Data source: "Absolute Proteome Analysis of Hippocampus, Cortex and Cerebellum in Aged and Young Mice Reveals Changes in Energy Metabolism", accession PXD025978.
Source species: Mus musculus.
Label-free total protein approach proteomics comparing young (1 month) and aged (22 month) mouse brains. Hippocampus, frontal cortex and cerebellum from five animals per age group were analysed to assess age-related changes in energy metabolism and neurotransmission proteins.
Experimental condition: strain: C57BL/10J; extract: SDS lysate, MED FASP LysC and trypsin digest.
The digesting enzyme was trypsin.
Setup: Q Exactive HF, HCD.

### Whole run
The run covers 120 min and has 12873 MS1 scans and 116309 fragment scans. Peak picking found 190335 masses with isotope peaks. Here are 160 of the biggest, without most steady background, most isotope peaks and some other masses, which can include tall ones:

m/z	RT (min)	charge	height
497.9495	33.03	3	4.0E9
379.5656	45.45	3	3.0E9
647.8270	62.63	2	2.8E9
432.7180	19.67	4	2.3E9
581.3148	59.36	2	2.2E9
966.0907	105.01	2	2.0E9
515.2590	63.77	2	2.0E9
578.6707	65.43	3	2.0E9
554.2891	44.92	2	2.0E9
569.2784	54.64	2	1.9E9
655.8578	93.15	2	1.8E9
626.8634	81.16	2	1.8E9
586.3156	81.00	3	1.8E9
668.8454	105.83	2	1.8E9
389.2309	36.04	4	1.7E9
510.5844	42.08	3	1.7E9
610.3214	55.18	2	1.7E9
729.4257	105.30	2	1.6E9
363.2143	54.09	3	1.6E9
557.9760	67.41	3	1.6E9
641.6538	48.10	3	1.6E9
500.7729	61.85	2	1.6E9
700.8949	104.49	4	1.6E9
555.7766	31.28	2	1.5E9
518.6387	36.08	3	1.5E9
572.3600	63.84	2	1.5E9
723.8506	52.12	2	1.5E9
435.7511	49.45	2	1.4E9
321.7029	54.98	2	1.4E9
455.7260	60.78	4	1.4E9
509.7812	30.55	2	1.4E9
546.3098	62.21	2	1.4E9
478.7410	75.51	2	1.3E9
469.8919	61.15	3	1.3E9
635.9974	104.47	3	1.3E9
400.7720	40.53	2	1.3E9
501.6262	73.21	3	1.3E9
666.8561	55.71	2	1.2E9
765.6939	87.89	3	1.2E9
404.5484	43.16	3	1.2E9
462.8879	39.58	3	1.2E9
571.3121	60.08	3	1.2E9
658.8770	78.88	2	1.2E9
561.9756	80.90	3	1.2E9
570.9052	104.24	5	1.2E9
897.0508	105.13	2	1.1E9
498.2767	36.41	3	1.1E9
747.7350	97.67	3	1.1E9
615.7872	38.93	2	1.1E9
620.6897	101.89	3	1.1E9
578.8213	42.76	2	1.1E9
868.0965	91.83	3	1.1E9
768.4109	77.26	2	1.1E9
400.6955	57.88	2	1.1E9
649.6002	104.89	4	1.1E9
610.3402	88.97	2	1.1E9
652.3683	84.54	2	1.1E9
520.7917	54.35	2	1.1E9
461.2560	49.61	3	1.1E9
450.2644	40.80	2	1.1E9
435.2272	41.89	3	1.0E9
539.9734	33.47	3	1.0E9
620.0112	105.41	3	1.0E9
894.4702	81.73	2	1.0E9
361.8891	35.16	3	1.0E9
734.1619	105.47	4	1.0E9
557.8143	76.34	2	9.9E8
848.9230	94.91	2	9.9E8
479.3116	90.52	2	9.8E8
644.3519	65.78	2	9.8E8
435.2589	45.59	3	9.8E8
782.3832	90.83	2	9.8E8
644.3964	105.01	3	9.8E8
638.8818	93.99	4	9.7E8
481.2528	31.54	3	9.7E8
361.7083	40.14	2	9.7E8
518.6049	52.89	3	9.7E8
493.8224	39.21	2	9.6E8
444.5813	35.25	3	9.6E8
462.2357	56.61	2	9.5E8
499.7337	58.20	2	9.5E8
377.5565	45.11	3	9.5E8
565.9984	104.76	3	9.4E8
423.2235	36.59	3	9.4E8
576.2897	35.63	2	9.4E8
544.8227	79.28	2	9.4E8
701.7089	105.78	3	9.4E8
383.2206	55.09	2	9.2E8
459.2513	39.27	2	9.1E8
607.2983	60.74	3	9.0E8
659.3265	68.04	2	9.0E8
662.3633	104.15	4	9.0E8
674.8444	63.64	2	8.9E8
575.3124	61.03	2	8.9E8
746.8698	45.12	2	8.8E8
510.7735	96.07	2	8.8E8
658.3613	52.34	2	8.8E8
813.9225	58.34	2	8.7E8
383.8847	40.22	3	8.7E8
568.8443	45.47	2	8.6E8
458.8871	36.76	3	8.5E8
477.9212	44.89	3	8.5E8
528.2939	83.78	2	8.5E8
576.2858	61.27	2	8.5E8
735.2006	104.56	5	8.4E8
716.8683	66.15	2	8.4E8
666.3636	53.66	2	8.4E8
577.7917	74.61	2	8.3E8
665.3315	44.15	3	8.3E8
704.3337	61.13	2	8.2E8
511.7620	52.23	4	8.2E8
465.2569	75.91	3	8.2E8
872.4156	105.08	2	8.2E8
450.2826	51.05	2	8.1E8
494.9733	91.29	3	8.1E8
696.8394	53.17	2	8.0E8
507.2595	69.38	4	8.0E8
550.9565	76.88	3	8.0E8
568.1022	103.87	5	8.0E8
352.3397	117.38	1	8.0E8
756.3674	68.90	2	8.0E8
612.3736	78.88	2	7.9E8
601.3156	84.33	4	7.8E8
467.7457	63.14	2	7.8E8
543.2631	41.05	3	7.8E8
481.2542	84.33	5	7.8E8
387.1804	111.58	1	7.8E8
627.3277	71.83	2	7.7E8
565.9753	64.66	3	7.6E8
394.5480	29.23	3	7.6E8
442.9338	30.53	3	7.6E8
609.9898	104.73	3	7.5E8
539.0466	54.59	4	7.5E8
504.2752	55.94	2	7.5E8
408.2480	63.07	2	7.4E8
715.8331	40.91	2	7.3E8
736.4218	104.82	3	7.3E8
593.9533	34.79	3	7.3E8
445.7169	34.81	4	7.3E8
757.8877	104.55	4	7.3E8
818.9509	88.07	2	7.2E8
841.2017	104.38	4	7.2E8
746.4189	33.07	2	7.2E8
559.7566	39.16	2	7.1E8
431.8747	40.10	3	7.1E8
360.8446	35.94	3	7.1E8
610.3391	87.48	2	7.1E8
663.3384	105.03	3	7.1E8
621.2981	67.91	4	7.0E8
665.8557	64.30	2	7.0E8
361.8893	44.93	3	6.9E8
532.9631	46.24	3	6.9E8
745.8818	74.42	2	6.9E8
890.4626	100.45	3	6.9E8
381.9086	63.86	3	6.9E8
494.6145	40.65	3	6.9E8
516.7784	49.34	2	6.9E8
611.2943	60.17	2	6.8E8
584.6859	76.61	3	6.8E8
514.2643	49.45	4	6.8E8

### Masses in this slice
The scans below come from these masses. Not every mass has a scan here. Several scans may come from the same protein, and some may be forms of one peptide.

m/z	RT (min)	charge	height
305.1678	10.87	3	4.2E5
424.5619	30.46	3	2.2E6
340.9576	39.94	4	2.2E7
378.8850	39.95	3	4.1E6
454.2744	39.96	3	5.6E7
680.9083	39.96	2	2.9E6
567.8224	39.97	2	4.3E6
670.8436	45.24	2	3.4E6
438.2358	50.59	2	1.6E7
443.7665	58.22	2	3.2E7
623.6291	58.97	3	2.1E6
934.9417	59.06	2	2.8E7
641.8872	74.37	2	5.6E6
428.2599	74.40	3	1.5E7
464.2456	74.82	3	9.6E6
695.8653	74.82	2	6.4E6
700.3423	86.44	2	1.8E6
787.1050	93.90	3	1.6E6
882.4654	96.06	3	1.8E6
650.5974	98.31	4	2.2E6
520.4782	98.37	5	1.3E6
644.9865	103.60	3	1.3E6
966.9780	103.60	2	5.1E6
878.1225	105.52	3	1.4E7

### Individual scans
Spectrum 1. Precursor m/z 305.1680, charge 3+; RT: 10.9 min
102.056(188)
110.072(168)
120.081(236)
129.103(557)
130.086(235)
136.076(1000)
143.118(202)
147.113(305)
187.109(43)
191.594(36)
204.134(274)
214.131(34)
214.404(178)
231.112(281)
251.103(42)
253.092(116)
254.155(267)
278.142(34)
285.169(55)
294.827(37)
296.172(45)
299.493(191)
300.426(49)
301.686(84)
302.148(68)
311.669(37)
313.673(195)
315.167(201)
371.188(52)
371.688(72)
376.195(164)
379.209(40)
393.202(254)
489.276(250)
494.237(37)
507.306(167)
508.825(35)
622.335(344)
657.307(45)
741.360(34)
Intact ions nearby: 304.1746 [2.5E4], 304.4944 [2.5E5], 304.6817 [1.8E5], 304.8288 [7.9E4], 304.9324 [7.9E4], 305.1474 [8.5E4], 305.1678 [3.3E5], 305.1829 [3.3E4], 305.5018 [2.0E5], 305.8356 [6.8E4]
Likeliest peptide: KYDGRFK
Posterior probability: 0.95
Protein: Isocitrate dehydrogenase [NADP] cytoplasmic (Idh1, O88844)
Marked peaks:
imm. F 120.08
y1-H2O 129.10
y1-NH3 130.09
imm. Y 136.08
y1 147.11
int. GR 214.13
y4++ 254.16
parent-NH3+++ 299.49
b5-NH3++ 302.15
y5++ 311.67
y6++ 393.20
y4 507.31
y5 622.34

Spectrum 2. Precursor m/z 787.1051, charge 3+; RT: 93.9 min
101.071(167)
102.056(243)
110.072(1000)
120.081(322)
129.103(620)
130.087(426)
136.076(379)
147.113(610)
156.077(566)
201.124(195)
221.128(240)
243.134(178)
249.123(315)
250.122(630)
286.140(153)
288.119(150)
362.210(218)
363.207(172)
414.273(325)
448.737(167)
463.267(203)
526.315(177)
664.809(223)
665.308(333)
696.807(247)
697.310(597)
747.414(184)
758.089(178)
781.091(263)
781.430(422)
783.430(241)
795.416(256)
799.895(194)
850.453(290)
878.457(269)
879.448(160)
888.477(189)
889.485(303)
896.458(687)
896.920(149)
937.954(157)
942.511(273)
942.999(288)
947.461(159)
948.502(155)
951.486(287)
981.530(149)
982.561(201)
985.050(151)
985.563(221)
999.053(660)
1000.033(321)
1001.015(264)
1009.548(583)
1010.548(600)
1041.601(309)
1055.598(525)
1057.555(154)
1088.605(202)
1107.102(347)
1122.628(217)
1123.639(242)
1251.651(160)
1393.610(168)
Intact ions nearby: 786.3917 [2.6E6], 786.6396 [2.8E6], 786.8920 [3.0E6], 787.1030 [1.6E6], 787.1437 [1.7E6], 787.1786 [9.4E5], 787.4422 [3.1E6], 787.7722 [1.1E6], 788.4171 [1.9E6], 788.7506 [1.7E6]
Likeliest peptide: SPNGTIRNILGGTVFREAIICK
Posterior probability: 0.60
Protein: Isocitrate dehydrogenase [NADP] cytoplasmic (Idh1, O88844), if the peptide is right
Marked peaks:
imm. E 102.06
imm. F 120.08
y1-H2O 129.10
y1-NH3 130.09
y1 147.11
y2 250.12
y3 363.21
y21+++ 758.09
parent-H2O+++ 781.09
parent-NH3+++ 781.43
b18++ 942.51
b19++ 999.05
b20++ 1055.60
b21++ 1107.10
b11 1123.64

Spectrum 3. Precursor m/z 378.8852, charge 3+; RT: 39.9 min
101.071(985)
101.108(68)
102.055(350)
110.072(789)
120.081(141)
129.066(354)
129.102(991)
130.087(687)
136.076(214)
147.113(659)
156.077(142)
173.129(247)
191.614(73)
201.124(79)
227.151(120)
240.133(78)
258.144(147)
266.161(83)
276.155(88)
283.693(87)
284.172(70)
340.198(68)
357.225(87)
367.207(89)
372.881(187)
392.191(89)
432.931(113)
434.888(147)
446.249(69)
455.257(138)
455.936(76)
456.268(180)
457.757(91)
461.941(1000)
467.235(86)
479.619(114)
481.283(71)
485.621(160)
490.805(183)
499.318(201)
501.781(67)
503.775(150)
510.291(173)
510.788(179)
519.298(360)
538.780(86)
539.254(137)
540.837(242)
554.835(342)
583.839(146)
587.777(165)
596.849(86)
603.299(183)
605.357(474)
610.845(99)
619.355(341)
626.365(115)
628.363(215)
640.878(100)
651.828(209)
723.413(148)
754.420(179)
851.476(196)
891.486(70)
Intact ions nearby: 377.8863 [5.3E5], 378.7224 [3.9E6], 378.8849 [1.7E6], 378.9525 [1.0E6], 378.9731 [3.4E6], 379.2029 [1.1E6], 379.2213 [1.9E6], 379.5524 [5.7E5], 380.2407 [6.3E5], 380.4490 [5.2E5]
Likeliest peptide: PQRVLEQHK
Posterior probability: 0.99
Protein: Radixin (Rdx, P26043) (or a close relative)
Marked peaks:
imm. Q 101.07
imm. K 101.11
imm. E 102.06
imm. H 110.07
y1-H2O 129.10
y1-NH3 130.09
y1 147.11
b3++ 191.61
y2-H2O 266.16
y2 284.17
parent-H2O+++ 372.88
y8-H2O++ 510.29
y8-NH3++ 510.79
y8++ 519.30
b6 723.41
b7 851.48

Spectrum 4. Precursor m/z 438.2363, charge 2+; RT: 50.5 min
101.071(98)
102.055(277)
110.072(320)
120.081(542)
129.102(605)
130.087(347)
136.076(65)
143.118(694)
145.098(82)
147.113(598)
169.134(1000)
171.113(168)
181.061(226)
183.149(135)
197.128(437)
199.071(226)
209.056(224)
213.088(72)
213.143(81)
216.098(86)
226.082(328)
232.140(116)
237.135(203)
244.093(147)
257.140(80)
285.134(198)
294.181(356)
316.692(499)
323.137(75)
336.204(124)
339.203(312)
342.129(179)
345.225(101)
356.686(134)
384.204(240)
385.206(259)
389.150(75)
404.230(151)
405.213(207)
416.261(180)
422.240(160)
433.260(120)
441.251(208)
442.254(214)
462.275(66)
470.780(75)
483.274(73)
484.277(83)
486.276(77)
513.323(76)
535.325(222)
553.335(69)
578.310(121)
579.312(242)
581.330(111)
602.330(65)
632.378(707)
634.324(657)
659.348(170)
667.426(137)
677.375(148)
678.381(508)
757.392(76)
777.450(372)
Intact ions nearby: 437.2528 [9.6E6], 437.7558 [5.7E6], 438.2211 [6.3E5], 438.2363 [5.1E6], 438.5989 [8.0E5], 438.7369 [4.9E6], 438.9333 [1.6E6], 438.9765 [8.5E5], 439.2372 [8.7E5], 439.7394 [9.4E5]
Likeliest peptide: ENPLQFK
Posterior probability: 0.90
Protein: Radixin (Rdx, P26043)
Marked peaks:
imm. Q 101.07
a1 102.06
imm. F 120.08
y1-H2O 129.10
y1-NH3 130.09
y1 147.11
a2 216.10
b2-H2O 226.08
b2 244.09
y2 294.18
y5++ 316.69
b3-H2O 323.14
int. PLQ 339.20
y3-H2O 404.23
y3-NH3 405.21
y3 422.24
y4 535.33
y5 632.38
Probably mixed in: VNPDEVGGEALGR/3 at m/z 438.22, with y2 232.14, y3 345.23, y4 416.26, y6 602.33, y7 659.35

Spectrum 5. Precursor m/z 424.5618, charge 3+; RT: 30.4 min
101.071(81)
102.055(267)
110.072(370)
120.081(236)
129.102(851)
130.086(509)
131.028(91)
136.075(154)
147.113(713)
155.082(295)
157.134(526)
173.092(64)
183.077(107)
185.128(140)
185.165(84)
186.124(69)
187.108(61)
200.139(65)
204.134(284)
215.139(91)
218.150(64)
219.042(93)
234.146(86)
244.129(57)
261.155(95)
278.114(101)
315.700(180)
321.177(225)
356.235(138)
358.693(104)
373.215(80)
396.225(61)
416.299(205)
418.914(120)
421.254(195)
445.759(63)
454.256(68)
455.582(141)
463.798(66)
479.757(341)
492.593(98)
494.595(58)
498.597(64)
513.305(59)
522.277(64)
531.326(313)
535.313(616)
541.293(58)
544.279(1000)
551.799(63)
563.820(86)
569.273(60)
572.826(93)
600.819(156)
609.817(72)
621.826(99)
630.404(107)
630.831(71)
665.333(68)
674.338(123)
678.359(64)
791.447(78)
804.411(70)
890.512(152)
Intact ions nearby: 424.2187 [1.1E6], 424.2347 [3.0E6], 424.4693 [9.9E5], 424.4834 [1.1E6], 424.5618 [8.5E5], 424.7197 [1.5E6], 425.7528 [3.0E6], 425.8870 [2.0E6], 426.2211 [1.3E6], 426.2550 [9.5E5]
Likeliest peptide: ALELEQERQR
Posterior probability: 0.90
Protein: Radixin (Rdx, P26043)
Marked peaks:
imm. Q 101.07
imm. E 102.06
a2 157.13
b2 185.13
y5++ 358.69
y7++ 479.76
y8++ 544.28
y9++ 600.82

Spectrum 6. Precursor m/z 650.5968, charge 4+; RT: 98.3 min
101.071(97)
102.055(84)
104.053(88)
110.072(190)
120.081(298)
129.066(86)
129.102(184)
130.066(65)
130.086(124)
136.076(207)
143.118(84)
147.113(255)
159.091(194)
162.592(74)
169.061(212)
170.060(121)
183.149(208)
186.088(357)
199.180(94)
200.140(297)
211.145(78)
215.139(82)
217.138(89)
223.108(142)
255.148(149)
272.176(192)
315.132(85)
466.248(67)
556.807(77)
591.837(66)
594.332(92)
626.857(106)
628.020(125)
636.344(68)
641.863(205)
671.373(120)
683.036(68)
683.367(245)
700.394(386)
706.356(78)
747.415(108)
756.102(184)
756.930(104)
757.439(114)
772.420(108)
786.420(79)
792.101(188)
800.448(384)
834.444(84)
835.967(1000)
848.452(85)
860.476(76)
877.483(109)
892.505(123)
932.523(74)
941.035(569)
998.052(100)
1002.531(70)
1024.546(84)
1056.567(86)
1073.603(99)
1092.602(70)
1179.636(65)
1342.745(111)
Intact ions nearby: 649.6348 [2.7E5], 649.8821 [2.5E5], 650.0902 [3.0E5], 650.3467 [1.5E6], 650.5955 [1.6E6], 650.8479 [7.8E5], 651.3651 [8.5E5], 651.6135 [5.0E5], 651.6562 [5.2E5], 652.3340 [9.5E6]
Likeliest peptide: GQETSTNPIASIFAWSRGLAHRAK via the M+1 peak
Posterior probability: 0.90
Protein: Isocitrate dehydrogenase [NADP] cytoplasmic (Idh1, O88844)
Marked peaks:
imm. Q 101.07
imm. E 102.06
imm. H 110.07
imm. F 120.08
y1-H2O 129.10
y1-NH3 130.09
y1 147.11
imm. W 159.09
b2-NH3 169.06
int. PI-CO 183.15
b2 186.09
y2-H2O 200.14
int. PI 211.15
b3 315.13
y11++ 626.86
y12++ 700.39
y13++ 756.93
y14++ 800.45
y15++ 835.97
y16++ 892.51
y17-NH3++ 932.52
y17++ 941.04
y18++ 998.05

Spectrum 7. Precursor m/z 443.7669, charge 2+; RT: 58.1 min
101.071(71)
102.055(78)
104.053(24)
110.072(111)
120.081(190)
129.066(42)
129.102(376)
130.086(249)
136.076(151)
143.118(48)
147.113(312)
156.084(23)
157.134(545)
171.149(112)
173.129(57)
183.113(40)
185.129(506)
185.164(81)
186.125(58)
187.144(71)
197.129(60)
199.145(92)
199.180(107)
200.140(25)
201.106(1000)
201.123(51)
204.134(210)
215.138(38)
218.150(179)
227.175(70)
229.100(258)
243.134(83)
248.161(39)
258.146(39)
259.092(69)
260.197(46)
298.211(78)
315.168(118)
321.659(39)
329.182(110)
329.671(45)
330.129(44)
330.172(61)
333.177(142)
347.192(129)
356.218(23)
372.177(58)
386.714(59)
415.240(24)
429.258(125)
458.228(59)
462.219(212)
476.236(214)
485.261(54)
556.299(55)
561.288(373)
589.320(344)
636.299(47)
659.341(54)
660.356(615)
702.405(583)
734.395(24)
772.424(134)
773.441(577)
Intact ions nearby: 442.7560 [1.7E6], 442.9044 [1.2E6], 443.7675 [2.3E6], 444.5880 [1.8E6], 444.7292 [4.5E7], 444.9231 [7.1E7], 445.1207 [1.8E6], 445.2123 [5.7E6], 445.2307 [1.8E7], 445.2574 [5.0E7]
Likeliest peptide: IALLEEAK
Posterior probability: 0.98
Protein: Radixin (Rdx, P26043) (or a close relative)
Marked peaks:
imm. E 102.06
y1-H2O 129.10
y1-NH3 130.09
y1 147.11
a2 157.13
b2 185.13
int. LL-CO 199.18
y2-H2O 200.14
y2-NH3 201.12
int. LE-CO 215.14
y2 218.15
int. LL 227.18
int. LE 243.13
int. EE 259.09
b3 298.21
y3-H2O 329.18
int. EEA 330.13
y3 347.19
int. LLE 356.22
int. LEE 372.18
y4-H2O 458.23
y4 476.24
int. LLEE 485.26
y5 589.32
y6 702.41
y7 773.44

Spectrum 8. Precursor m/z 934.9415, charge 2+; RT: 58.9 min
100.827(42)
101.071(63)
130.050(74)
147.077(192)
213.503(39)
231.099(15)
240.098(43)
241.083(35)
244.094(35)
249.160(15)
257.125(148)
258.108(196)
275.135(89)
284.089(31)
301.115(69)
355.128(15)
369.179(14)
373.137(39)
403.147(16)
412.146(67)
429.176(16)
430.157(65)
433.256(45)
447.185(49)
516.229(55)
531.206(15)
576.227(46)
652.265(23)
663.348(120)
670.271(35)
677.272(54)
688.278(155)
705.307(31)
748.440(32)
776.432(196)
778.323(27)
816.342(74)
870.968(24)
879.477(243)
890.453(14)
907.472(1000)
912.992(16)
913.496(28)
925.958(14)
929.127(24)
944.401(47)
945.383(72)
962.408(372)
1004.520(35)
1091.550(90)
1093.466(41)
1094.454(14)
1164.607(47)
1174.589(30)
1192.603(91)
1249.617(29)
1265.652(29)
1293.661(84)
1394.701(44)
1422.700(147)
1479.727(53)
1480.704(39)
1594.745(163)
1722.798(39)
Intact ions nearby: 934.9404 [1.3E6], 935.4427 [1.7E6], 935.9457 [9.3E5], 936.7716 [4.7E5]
Likeliest peptide: IYRTELMPSTTEGDQQ
Posterior probability: 0.99
Protein: CKLF-like MARVEL transmembrane domain-containing protein 5 (Cmtm5, Q9D6G9)
Marked peaks:
imm. Q 101.07
y1-NH3 130.05
y1 147.08
int. TE 231.10
int. DQ 244.09
a2 249.16
y2-H2O 257.13
y2-NH3 258.11
y2 275.14
int. GDQ 301.12
y3-NH3 373.14
int. TEGD 403.15
y4-H2O 429.18
y4-NH3 430.16
b3 433.26
y4 447.19
int. PSTTE 516.23
y5 576.23
b5 663.35
y6 677.27
a6 748.44
b6 776.43
y7 778.32
a7 879.48
b7-NH3 890.45
b7 907.47
y9-H2O 944.40
y9-NH3 945.38
y9 962.41
b8 1004.52
b9 1091.55
a10 1164.61
b10-H2O 1174.59
b10 1192.60
a11 1265.65
b11 1293.66
a12 1394.70
b12 1422.70
b13 1479.73
b14 1594.75
b15 1722.80

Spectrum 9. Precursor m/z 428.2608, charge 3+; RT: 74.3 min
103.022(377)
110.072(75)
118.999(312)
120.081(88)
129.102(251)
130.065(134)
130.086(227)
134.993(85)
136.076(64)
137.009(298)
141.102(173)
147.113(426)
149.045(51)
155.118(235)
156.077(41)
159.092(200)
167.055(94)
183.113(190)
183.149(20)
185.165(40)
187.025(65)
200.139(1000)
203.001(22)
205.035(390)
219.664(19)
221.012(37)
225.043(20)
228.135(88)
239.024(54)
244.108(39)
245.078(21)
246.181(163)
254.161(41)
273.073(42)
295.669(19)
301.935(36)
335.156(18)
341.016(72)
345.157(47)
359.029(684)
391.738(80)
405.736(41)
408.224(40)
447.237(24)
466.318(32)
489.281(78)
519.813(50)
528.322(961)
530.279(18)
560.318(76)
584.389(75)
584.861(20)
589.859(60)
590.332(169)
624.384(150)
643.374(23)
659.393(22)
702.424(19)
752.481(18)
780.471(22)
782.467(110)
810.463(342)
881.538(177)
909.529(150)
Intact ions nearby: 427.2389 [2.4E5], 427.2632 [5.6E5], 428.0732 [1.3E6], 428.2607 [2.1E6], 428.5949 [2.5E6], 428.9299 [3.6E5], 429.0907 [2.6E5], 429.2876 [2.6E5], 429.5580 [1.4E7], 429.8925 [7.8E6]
Likeliest peptide: NIPRLVTGWVK
Posterior probability: 0.99
Protein: Isocitrate dehydrogenase [NADP] cytoplasmic (Idh1, O88844)
Marked peaks:
y1-H2O 129.10
y1-NH3 130.09
y1 147.11
imm. W 159.09
a2 200.14
b2 228.14
y2 246.18
y5++ 295.67
int. TGW 345.16
int. PRLV 466.32
y4 489.28
y9-NH3++ 519.81
y9++ 528.32
b10-NH3++ 560.32
y10++ 584.86
y5 590.33
int. PRLVTG 624.38

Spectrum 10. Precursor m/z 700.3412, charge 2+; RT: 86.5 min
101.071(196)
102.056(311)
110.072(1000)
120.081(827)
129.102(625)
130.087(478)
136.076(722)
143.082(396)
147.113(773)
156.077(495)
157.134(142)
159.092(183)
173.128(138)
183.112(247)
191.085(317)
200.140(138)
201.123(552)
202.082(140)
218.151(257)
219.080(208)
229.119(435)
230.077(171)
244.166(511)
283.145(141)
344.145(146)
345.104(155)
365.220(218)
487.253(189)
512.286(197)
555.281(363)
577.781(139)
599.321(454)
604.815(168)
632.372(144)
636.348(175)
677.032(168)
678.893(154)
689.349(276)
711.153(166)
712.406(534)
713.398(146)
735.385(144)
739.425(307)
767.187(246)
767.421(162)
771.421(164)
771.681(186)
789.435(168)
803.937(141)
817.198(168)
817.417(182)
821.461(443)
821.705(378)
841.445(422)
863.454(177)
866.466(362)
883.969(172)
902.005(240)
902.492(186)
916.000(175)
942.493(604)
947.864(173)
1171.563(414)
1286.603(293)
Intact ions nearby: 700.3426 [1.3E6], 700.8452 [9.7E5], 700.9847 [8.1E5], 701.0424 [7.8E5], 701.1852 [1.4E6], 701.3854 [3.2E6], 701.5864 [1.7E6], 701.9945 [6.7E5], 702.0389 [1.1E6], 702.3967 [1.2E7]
Likeliest peptide: LDN(+0.98)NTELSFFAK
Posterior probability: 0.95
Other possibilities: LDNN(+0.98)TELSFFAK 0.05
Protein: Isocitrate dehydrogenase [NADP] cytoplasmic (Idh1, O88844)
Marked peaks (top candidate):
imm. E 102.06
imm. F 120.08
y1-H2O 129.10
y1-NH3 130.09
y1 147.11
y2-H2O 200.14
a2 201.12
y2 218.15
b2 229.12
b3 344.15
int. DN(+0.98)N 345.10
y3 365.22
y4 512.29
y10-NH3++ 577.78
y5 599.32
y6 712.41
y7 841.45
y8 942.49
y10 1171.56
y11 1286.60

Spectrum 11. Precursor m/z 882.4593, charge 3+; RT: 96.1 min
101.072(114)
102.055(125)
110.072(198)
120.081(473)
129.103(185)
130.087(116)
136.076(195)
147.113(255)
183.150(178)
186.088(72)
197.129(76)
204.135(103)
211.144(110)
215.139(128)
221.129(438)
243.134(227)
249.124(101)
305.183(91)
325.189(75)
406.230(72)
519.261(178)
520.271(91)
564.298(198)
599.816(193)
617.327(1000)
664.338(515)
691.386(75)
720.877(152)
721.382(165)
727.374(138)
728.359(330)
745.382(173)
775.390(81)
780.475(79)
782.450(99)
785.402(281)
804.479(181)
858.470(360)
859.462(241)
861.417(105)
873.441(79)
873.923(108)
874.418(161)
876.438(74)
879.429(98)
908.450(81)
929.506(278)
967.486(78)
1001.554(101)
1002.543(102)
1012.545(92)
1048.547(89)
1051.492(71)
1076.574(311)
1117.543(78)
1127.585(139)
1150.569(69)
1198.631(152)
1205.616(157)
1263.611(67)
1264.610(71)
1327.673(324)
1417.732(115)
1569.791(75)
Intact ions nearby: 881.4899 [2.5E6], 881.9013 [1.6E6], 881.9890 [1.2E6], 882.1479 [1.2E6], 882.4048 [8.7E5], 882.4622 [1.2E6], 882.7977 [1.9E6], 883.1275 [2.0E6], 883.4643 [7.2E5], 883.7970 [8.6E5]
Likeliest peptide: PINVRVTTMDAELEFAIQPNTTGK
Posterior probability: 0.99
Protein: Radixin (Rdx, P26043) (or a close relative)
Marked peaks:
imm. Q 101.07
imm. E 102.06
imm. F 120.08
y1-H2O 129.10
y1-NH3 130.09
y1 147.11
a2 183.15
y2 204.14
b2 211.14
int. EL-CO 215.14
int. EL 243.13
y3 305.18
b3 325.19
y4 406.23
y5 520.27
b10++ 564.30
b11++ 599.82
y6 617.33
b12++ 664.34
b13++ 720.88
b13++ isotope 721.38
y7-H2O 727.37
y7-NH3 728.36
y7 745.38
b7 780.48
b14++ 785.40
y8 858.47
y16-H2O++ 873.92
y16-NH3++ 874.42
y9 929.51
y10 1076.57
b10 1127.59
b11 1198.63
y11 1205.62
b12 1327.67
b14 1569.79

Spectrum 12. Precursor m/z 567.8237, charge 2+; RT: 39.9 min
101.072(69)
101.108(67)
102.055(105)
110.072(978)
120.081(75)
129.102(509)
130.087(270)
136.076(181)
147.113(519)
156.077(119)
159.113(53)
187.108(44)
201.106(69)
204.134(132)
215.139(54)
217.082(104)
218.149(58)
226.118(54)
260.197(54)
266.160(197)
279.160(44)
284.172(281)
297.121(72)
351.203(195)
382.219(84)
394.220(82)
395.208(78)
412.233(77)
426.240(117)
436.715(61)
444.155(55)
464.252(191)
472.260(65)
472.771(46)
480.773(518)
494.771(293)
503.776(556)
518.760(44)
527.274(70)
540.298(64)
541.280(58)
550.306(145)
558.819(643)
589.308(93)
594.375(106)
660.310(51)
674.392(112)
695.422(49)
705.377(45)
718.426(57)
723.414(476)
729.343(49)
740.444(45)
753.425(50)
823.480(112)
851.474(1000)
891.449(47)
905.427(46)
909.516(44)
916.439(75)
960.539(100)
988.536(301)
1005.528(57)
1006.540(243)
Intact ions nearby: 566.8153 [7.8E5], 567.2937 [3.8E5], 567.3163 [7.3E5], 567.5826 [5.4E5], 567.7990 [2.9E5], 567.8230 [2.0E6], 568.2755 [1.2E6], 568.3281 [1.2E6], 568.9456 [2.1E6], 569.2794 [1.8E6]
Same neutral mass as scan 3, at another charge and at about the same time. The peaks in common include that scan's b6, b7, y1 and y2.
Likeliest peptide: PQRVLEQHK
Posterior probability: 0.99
Protein: Radixin (Rdx, P26043) (or a close relative)
Marked peaks:
imm. Q 101.07
imm. K 101.11
imm. E 102.06
imm. H 110.07
y1-H2O 129.10
y1-NH3 130.09
y1 147.11
b2 226.12
y2-H2O 266.16
y2 284.17
b3 382.22
y3-H2O 394.22
y3-NH3 395.21
y3 412.23
b7++ 426.24
b8++ 494.77
parent-H2O++ 558.82
b5 594.38
a6 695.42
b6 723.41
y6 753.43
a7 823.48
b7 851.47
a8 960.54
b8 988.54

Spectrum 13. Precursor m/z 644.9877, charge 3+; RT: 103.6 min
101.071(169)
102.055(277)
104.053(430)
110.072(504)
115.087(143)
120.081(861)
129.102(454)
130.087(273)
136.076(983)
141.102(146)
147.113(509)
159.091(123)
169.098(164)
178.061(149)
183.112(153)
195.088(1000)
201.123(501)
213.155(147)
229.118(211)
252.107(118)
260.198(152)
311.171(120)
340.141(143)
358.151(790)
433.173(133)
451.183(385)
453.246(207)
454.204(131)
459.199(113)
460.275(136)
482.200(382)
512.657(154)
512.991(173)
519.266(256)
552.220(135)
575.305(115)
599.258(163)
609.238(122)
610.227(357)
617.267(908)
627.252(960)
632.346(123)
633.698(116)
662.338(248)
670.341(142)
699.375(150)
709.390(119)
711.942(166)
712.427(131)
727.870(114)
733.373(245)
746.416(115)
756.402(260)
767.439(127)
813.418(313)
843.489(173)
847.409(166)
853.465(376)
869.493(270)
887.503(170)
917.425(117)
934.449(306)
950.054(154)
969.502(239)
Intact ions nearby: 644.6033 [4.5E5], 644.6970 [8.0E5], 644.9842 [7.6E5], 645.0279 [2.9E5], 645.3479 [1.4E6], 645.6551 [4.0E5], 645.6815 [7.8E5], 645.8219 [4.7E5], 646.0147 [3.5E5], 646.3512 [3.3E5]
Likeliest peptide: IAQDLEMYGVNYFEIK
Posterior probability: 0.90
Protein: Radixin (Rdx, P26043)
Marked peaks:
imm. Q 101.07
imm. E 102.06
imm. M 104.05
imm. F 120.08
y1-H2O 129.10
y1-NH3 130.09
imm. Y 136.08
y1 147.11
y2 260.20
b6 670.34
y5 699.38
y6 813.42
y8 969.50
Probably mixed in: EVFIRELISNASDALEK/3 at m/z 645.35, with b2 229.12, y4 460.28, y5 575.31, y6 662.34, y7 733.37, b7 887.50, y9 934.45

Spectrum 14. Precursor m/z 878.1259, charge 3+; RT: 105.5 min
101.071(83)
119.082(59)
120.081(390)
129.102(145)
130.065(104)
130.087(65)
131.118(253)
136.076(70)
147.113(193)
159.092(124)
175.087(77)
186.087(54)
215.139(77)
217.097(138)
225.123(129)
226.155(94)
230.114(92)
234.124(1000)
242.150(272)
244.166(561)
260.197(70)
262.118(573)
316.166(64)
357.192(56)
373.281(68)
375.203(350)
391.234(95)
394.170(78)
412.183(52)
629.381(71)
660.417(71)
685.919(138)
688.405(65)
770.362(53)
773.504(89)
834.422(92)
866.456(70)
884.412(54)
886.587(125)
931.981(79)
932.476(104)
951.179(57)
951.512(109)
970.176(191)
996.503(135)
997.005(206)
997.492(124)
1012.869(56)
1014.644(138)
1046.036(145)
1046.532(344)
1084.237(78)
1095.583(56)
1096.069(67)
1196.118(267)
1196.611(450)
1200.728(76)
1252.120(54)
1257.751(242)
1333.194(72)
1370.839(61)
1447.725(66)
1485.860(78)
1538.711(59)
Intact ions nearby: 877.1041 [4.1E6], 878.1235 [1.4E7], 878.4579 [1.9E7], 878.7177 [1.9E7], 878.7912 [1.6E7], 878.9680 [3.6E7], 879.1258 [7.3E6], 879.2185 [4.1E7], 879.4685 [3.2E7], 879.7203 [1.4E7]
Likeliest peptide: IQGGSVVEMQGDEMTRIIWELIK
Posterior probability: 0.90
Protein: Isocitrate dehydrogenase [NADP] cytoplasmic (Idh1, O88844)
Marked peaks:
imm. Q 101.07
y1-H2O 129.10
y1-NH3 130.09
y1 147.11
imm. W 159.09
b2-NH3 225.12
b2 242.15
y2 260.20
y3 373.28
y5 688.41
y14++ 866.46
b9-NH3 884.41
y15++ 931.98
y15++ isotope 932.48
y16++ 996.50
y16++ isotope 997.01
y17++ 1046.04
y17++ isotope 1046.53
y18++ 1095.58
y21++ 1196.12
y21++ isotope 1196.61

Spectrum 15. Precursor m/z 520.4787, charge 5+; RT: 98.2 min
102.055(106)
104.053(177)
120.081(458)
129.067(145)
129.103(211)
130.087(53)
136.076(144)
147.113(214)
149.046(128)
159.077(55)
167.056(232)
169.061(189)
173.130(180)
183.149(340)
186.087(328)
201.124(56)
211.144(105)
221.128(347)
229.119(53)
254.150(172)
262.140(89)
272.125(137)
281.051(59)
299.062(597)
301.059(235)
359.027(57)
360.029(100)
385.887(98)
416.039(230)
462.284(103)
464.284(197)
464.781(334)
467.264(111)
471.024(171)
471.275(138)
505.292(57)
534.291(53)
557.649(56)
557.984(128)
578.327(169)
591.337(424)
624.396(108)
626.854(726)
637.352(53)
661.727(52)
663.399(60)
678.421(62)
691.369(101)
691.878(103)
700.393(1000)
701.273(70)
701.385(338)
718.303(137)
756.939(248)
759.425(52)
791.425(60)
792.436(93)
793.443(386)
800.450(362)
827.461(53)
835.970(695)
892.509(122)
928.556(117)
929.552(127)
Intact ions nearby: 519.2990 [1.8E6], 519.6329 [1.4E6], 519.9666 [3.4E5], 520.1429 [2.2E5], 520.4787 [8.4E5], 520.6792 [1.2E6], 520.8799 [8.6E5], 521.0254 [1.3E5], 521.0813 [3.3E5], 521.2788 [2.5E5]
Likeliest peptide: GQETSTNPIASIFAWSRGLAHRAK
Posterior probability: 0.90
Protein: Isocitrate dehydrogenase [NADP] cytoplasmic (Idh1, O88844)
Marked peaks:
imm. E 102.06
imm. F 120.08
y1-H2O 129.10
y1-NH3 130.09
y1 147.11
int. AS 159.08
b2-NH3 169.06
int. PI-CO 183.15
b2 186.09
y2-NH3 201.12
int. PI 211.14
y12+++ 467.26
y15+++ 557.65
y10++ 591.34
y11++ 626.85
y12-NH3++ 691.88
y12++ 700.39
b7-NH3 701.27
b7 718.30
y13++ 756.94
y14++ 800.45
y15-NH3++ 827.46
y15++ 835.97
y16++ 892.51

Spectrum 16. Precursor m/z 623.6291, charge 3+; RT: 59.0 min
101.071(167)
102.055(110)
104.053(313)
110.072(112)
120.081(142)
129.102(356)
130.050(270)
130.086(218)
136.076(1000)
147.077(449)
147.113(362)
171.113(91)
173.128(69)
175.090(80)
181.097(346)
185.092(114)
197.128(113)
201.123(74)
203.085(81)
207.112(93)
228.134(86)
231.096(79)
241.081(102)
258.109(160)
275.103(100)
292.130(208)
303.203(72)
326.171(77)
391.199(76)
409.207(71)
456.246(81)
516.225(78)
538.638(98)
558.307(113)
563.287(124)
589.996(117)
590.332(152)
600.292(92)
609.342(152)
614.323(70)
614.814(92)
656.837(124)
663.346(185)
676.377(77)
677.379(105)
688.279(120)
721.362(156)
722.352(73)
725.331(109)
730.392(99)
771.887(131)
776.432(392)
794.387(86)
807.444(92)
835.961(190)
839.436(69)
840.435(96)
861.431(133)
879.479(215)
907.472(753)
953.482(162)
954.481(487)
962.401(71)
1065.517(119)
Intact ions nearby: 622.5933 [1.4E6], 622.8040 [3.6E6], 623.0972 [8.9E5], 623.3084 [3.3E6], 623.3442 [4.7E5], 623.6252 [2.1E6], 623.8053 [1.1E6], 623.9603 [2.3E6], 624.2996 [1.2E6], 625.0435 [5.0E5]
The same neutral mass as scan 8, at another charge and at about the same time. Shared peaks include that scan's b5, b6, b7, y1 and y9.
Likeliest peptide: IYRTELMPSTTEGDQQ
Posterior probability: 0.90
Protein: CKLF-like MARVEL transmembrane domain-containing protein 5 (Cmtm5, Q9D6G9)
Marked peaks:
imm. Q 101.07
imm. E 102.06
imm. M 104.05
y1-NH3 130.05
imm. Y 136.08
y1 147.08
y2-NH3 258.11
b5 663.35
b6 776.43
a7 879.48
b7 907.47
y9 962.40
Probably mixed in: YQNYIMEGVK/2 at m/z 622.80, with y1 147.11, b2 292.13, y3 303.20, y5 563.29, y7 839.44, y8 953.48

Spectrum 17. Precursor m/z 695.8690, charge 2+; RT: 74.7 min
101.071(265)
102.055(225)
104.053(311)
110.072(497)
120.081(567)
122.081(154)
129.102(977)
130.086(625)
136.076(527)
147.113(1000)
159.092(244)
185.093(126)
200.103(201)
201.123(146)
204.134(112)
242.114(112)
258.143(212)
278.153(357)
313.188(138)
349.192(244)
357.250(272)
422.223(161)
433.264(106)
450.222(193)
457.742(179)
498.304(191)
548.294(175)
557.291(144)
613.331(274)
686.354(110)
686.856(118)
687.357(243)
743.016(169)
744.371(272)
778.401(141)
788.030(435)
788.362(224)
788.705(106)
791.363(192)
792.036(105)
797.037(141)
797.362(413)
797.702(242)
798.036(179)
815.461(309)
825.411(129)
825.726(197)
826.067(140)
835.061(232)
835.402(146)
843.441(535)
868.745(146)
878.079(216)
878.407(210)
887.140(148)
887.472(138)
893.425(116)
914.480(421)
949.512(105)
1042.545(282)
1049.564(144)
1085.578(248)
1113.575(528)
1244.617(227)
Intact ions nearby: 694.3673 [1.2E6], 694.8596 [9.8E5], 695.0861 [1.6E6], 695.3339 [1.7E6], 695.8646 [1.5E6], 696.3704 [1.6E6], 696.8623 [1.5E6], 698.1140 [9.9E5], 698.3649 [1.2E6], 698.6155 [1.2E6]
Likeliest peptide: RLIDDMVAQAMK
Posterior probability: 0.90
Protein: Isocitrate dehydrogenase [NADP] cytoplasmic (Idh1, O88844)
Marked peaks:
imm. Q 101.07
imm. M 104.05
y1-H2O 129.10
y1-NH3 130.09
y1 147.11
y2 278.15
y3 349.19
b7++ 422.22
b8++ 457.74
b4 498.30
y5 548.29
b10++ 557.29
b5 613.33
parent-H2O++ 686.86
parent-NH3++ 687.36
b6 744.37
y7 778.40
b7 843.44
y8 893.43
b8 914.48
b9 1042.55
a10 1085.58
b10 1113.58
b11 1244.62

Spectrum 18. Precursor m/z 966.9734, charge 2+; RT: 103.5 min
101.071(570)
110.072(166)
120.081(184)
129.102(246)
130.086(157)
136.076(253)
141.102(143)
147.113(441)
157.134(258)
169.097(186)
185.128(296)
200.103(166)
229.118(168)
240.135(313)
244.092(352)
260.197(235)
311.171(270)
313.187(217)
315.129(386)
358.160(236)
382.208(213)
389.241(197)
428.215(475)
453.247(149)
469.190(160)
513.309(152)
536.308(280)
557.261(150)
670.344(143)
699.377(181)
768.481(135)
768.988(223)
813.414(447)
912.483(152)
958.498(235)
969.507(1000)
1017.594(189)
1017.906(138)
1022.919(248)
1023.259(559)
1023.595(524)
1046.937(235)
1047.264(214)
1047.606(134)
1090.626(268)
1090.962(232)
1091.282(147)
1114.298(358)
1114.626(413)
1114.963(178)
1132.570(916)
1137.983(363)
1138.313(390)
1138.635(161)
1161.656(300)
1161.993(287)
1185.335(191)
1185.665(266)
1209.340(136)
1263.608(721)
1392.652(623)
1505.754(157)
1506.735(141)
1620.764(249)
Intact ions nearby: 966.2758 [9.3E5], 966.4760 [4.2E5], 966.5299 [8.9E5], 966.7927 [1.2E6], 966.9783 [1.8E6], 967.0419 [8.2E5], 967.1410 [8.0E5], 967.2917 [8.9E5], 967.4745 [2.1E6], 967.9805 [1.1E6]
The same neutral mass as scan 13, at another charge and at about the same time. Recurring here: that scan's b6, y1, y2, y5, y6 and y8.
Likeliest peptide: IAQDLEMYGVNYFEIK
Posterior probability: 0.99
Protein: Radixin (Rdx, P26043)
Marked peaks:
imm. Q 101.07
imm. F 120.08
y1-H2O 129.10
y1-NH3 130.09
imm. Y 136.08
y1 147.11
a2 157.13
b2 185.13
int. AQ 200.10
int. DL 229.12
int. QD 244.09
y2 260.20
b3 313.19
int. AQD 315.13
int. DLE 358.16
y3 389.24
b4 428.22
y4 536.31
b6 670.34
y5 699.38
y6 813.41
y7 912.48
y8 969.51
y9 1132.57
y10 1263.61
y11 1392.65
y13 1620.76

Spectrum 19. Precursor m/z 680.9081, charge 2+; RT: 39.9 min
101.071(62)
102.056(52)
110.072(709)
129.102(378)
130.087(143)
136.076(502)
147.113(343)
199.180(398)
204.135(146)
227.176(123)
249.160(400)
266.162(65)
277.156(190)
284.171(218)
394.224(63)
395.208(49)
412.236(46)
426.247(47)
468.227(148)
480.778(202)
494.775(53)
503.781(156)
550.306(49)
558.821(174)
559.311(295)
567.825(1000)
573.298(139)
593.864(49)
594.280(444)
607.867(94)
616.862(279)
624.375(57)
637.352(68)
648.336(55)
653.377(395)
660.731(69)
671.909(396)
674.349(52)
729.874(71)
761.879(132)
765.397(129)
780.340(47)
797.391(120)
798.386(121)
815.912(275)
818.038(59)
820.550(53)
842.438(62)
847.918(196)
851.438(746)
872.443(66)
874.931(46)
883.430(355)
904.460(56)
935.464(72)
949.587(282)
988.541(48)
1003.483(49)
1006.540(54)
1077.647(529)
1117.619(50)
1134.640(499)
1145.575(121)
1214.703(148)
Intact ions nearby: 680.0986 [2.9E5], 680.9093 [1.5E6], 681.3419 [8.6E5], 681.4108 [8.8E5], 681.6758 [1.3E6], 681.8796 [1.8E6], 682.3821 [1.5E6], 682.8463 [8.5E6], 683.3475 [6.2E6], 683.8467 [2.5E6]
Relative to scan 3, this peptide measures about 226.17 Da heavier. The two peak together, so the shorter may have broken off the longer in the ion source. Recurring here: that scan's y1 and y2. Shifted by that mass: scan 3's b6 to 949.59 (b8 here), b7 to 1077.65 (b9 here).
Likeliest peptide: LLPQRVLEQHK
Posterior probability: 0.99
Protein: Radixin (Rdx, P26043) (or a close relative)
Marked peaks:
imm. Q 101.07
imm. E 102.06
imm. H 110.07
y1-H2O 129.10
y1-NH3 130.09
y1 147.11
a2 199.18
b2 227.18
y2-H2O 266.16
y2 284.17
y3-H2O 394.22
y3-NH3 395.21
y3 412.24
y9-H2O++ 558.82
y9-NH3++ 559.31
y9++ 567.83
y10++ 624.38
parent-H2O++ 671.91
b7 820.55
b8 949.59
b9 1077.65
y9-NH3 1117.62
y9 1134.64
b10 1214.70

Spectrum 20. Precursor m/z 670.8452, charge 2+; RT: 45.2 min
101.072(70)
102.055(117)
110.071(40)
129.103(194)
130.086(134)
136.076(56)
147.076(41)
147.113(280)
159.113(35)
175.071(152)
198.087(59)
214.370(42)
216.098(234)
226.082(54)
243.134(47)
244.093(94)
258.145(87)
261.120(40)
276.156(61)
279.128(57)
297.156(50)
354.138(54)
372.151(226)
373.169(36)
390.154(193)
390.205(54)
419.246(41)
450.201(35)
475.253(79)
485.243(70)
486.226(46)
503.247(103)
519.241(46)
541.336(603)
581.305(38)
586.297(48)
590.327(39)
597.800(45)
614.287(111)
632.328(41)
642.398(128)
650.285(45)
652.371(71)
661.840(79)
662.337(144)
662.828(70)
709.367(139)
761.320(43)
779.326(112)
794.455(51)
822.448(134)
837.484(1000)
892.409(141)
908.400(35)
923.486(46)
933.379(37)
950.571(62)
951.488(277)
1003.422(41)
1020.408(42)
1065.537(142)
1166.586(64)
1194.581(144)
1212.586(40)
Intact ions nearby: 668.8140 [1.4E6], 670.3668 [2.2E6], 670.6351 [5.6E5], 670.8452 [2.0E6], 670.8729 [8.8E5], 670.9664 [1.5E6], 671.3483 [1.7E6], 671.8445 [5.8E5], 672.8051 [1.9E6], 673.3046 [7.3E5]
Likeliest peptide: (-17.03)-QLERAQLENEK
Posterior probability: 0.99
Protein: Radixin (Rdx, P26043)
Marked peaks:
imm. Q 101.07
imm. E 102.06
y1-H2O 129.10
y1-NH3 130.09
y1 147.11
y2-H2O 258.15
y2 276.16
y3-NH3 373.17
y3 390.21
y4 519.24
b5 581.31
b10++ 597.80
y5 632.33
parent-H2O++ 661.84
parent-NH3++ 662.34
b6 709.37
a7 794.46
b7 822.45
b8 951.49
b9 1065.54
a10 1166.59
b10 1194.58

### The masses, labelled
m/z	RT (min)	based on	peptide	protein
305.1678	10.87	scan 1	KYDGRFK	Idh1
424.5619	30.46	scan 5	ALELEQERQR	Rdx
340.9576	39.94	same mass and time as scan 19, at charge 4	LLPQRVLEQHK	Rdx (or a close relative)
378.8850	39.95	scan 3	PQRVLEQHK	Rdx (or a close relative)
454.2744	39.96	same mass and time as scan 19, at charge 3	LLPQRVLEQHK	Rdx (or a close relative)
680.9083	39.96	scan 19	LLPQRVLEQHK	Rdx (or a close relative)
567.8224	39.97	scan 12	PQRVLEQHK	Rdx (or a close relative)
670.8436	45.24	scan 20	(-17.03)-QLERAQLENEK	Rdx
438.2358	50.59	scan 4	ENPLQFK	Rdx
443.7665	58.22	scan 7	IALLEEAK	Rdx (or a close relative)
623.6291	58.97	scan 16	IYRTELMPSTTEGDQQ	Cmtm5
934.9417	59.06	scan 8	IYRTELMPSTTEGDQQ	Cmtm5
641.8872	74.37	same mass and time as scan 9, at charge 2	NIPRLVTGWVK	Idh1
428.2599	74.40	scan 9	NIPRLVTGWVK	Idh1
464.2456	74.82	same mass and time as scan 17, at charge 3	RLIDDMVAQAMK	Idh1
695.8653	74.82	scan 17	RLIDDMVAQAMK	Idh1
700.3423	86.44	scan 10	LDN(+0.98)NTELSFFAK (site uncertain)	Idh1
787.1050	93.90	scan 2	SPNGTIRNILGGTVFREAIICK (uncertain)	Idh1, if the peptide is right
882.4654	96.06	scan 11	PINVRVTTMDAELEFAIQPNTTGK	Rdx (or a close relative)
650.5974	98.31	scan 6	GQETSTNPIASIFAWSRGLAHRAK via the M+1 peak	Idh1
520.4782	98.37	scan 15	GQETSTNPIASIFAWSRGLAHRAK	Idh1
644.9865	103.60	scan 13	IAQDLEMYGVNYFEIK	Rdx
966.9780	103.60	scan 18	IAQDLEMYGVNYFEIK	Rdx
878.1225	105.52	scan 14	IQGGSVVEMQGDEMTRIIWELIK	Idh1

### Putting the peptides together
- Scans 1, 6, 9, 10, 14, 15 and 17: 6 peptides of Isocitrate dehydrogenase [NADP] cytoplasmic (Idh1, O88844). These scans cover residues 5-27, 116-126, 218-224, 249-260 and 322-357 of its 414 residues. Scan 2 may belong here too.
- Scans 3, 4, 5, 7, 11, 12, 13, 18, 19 and 20: 8 peptides of Radixin (Rdx, P26043). These scans cover residues 4-27, 73-79, 152-162, 194-209, 317-327, 372-381 and 428-435 of its 583 residues. 4 of the peptides could also come from a close relative.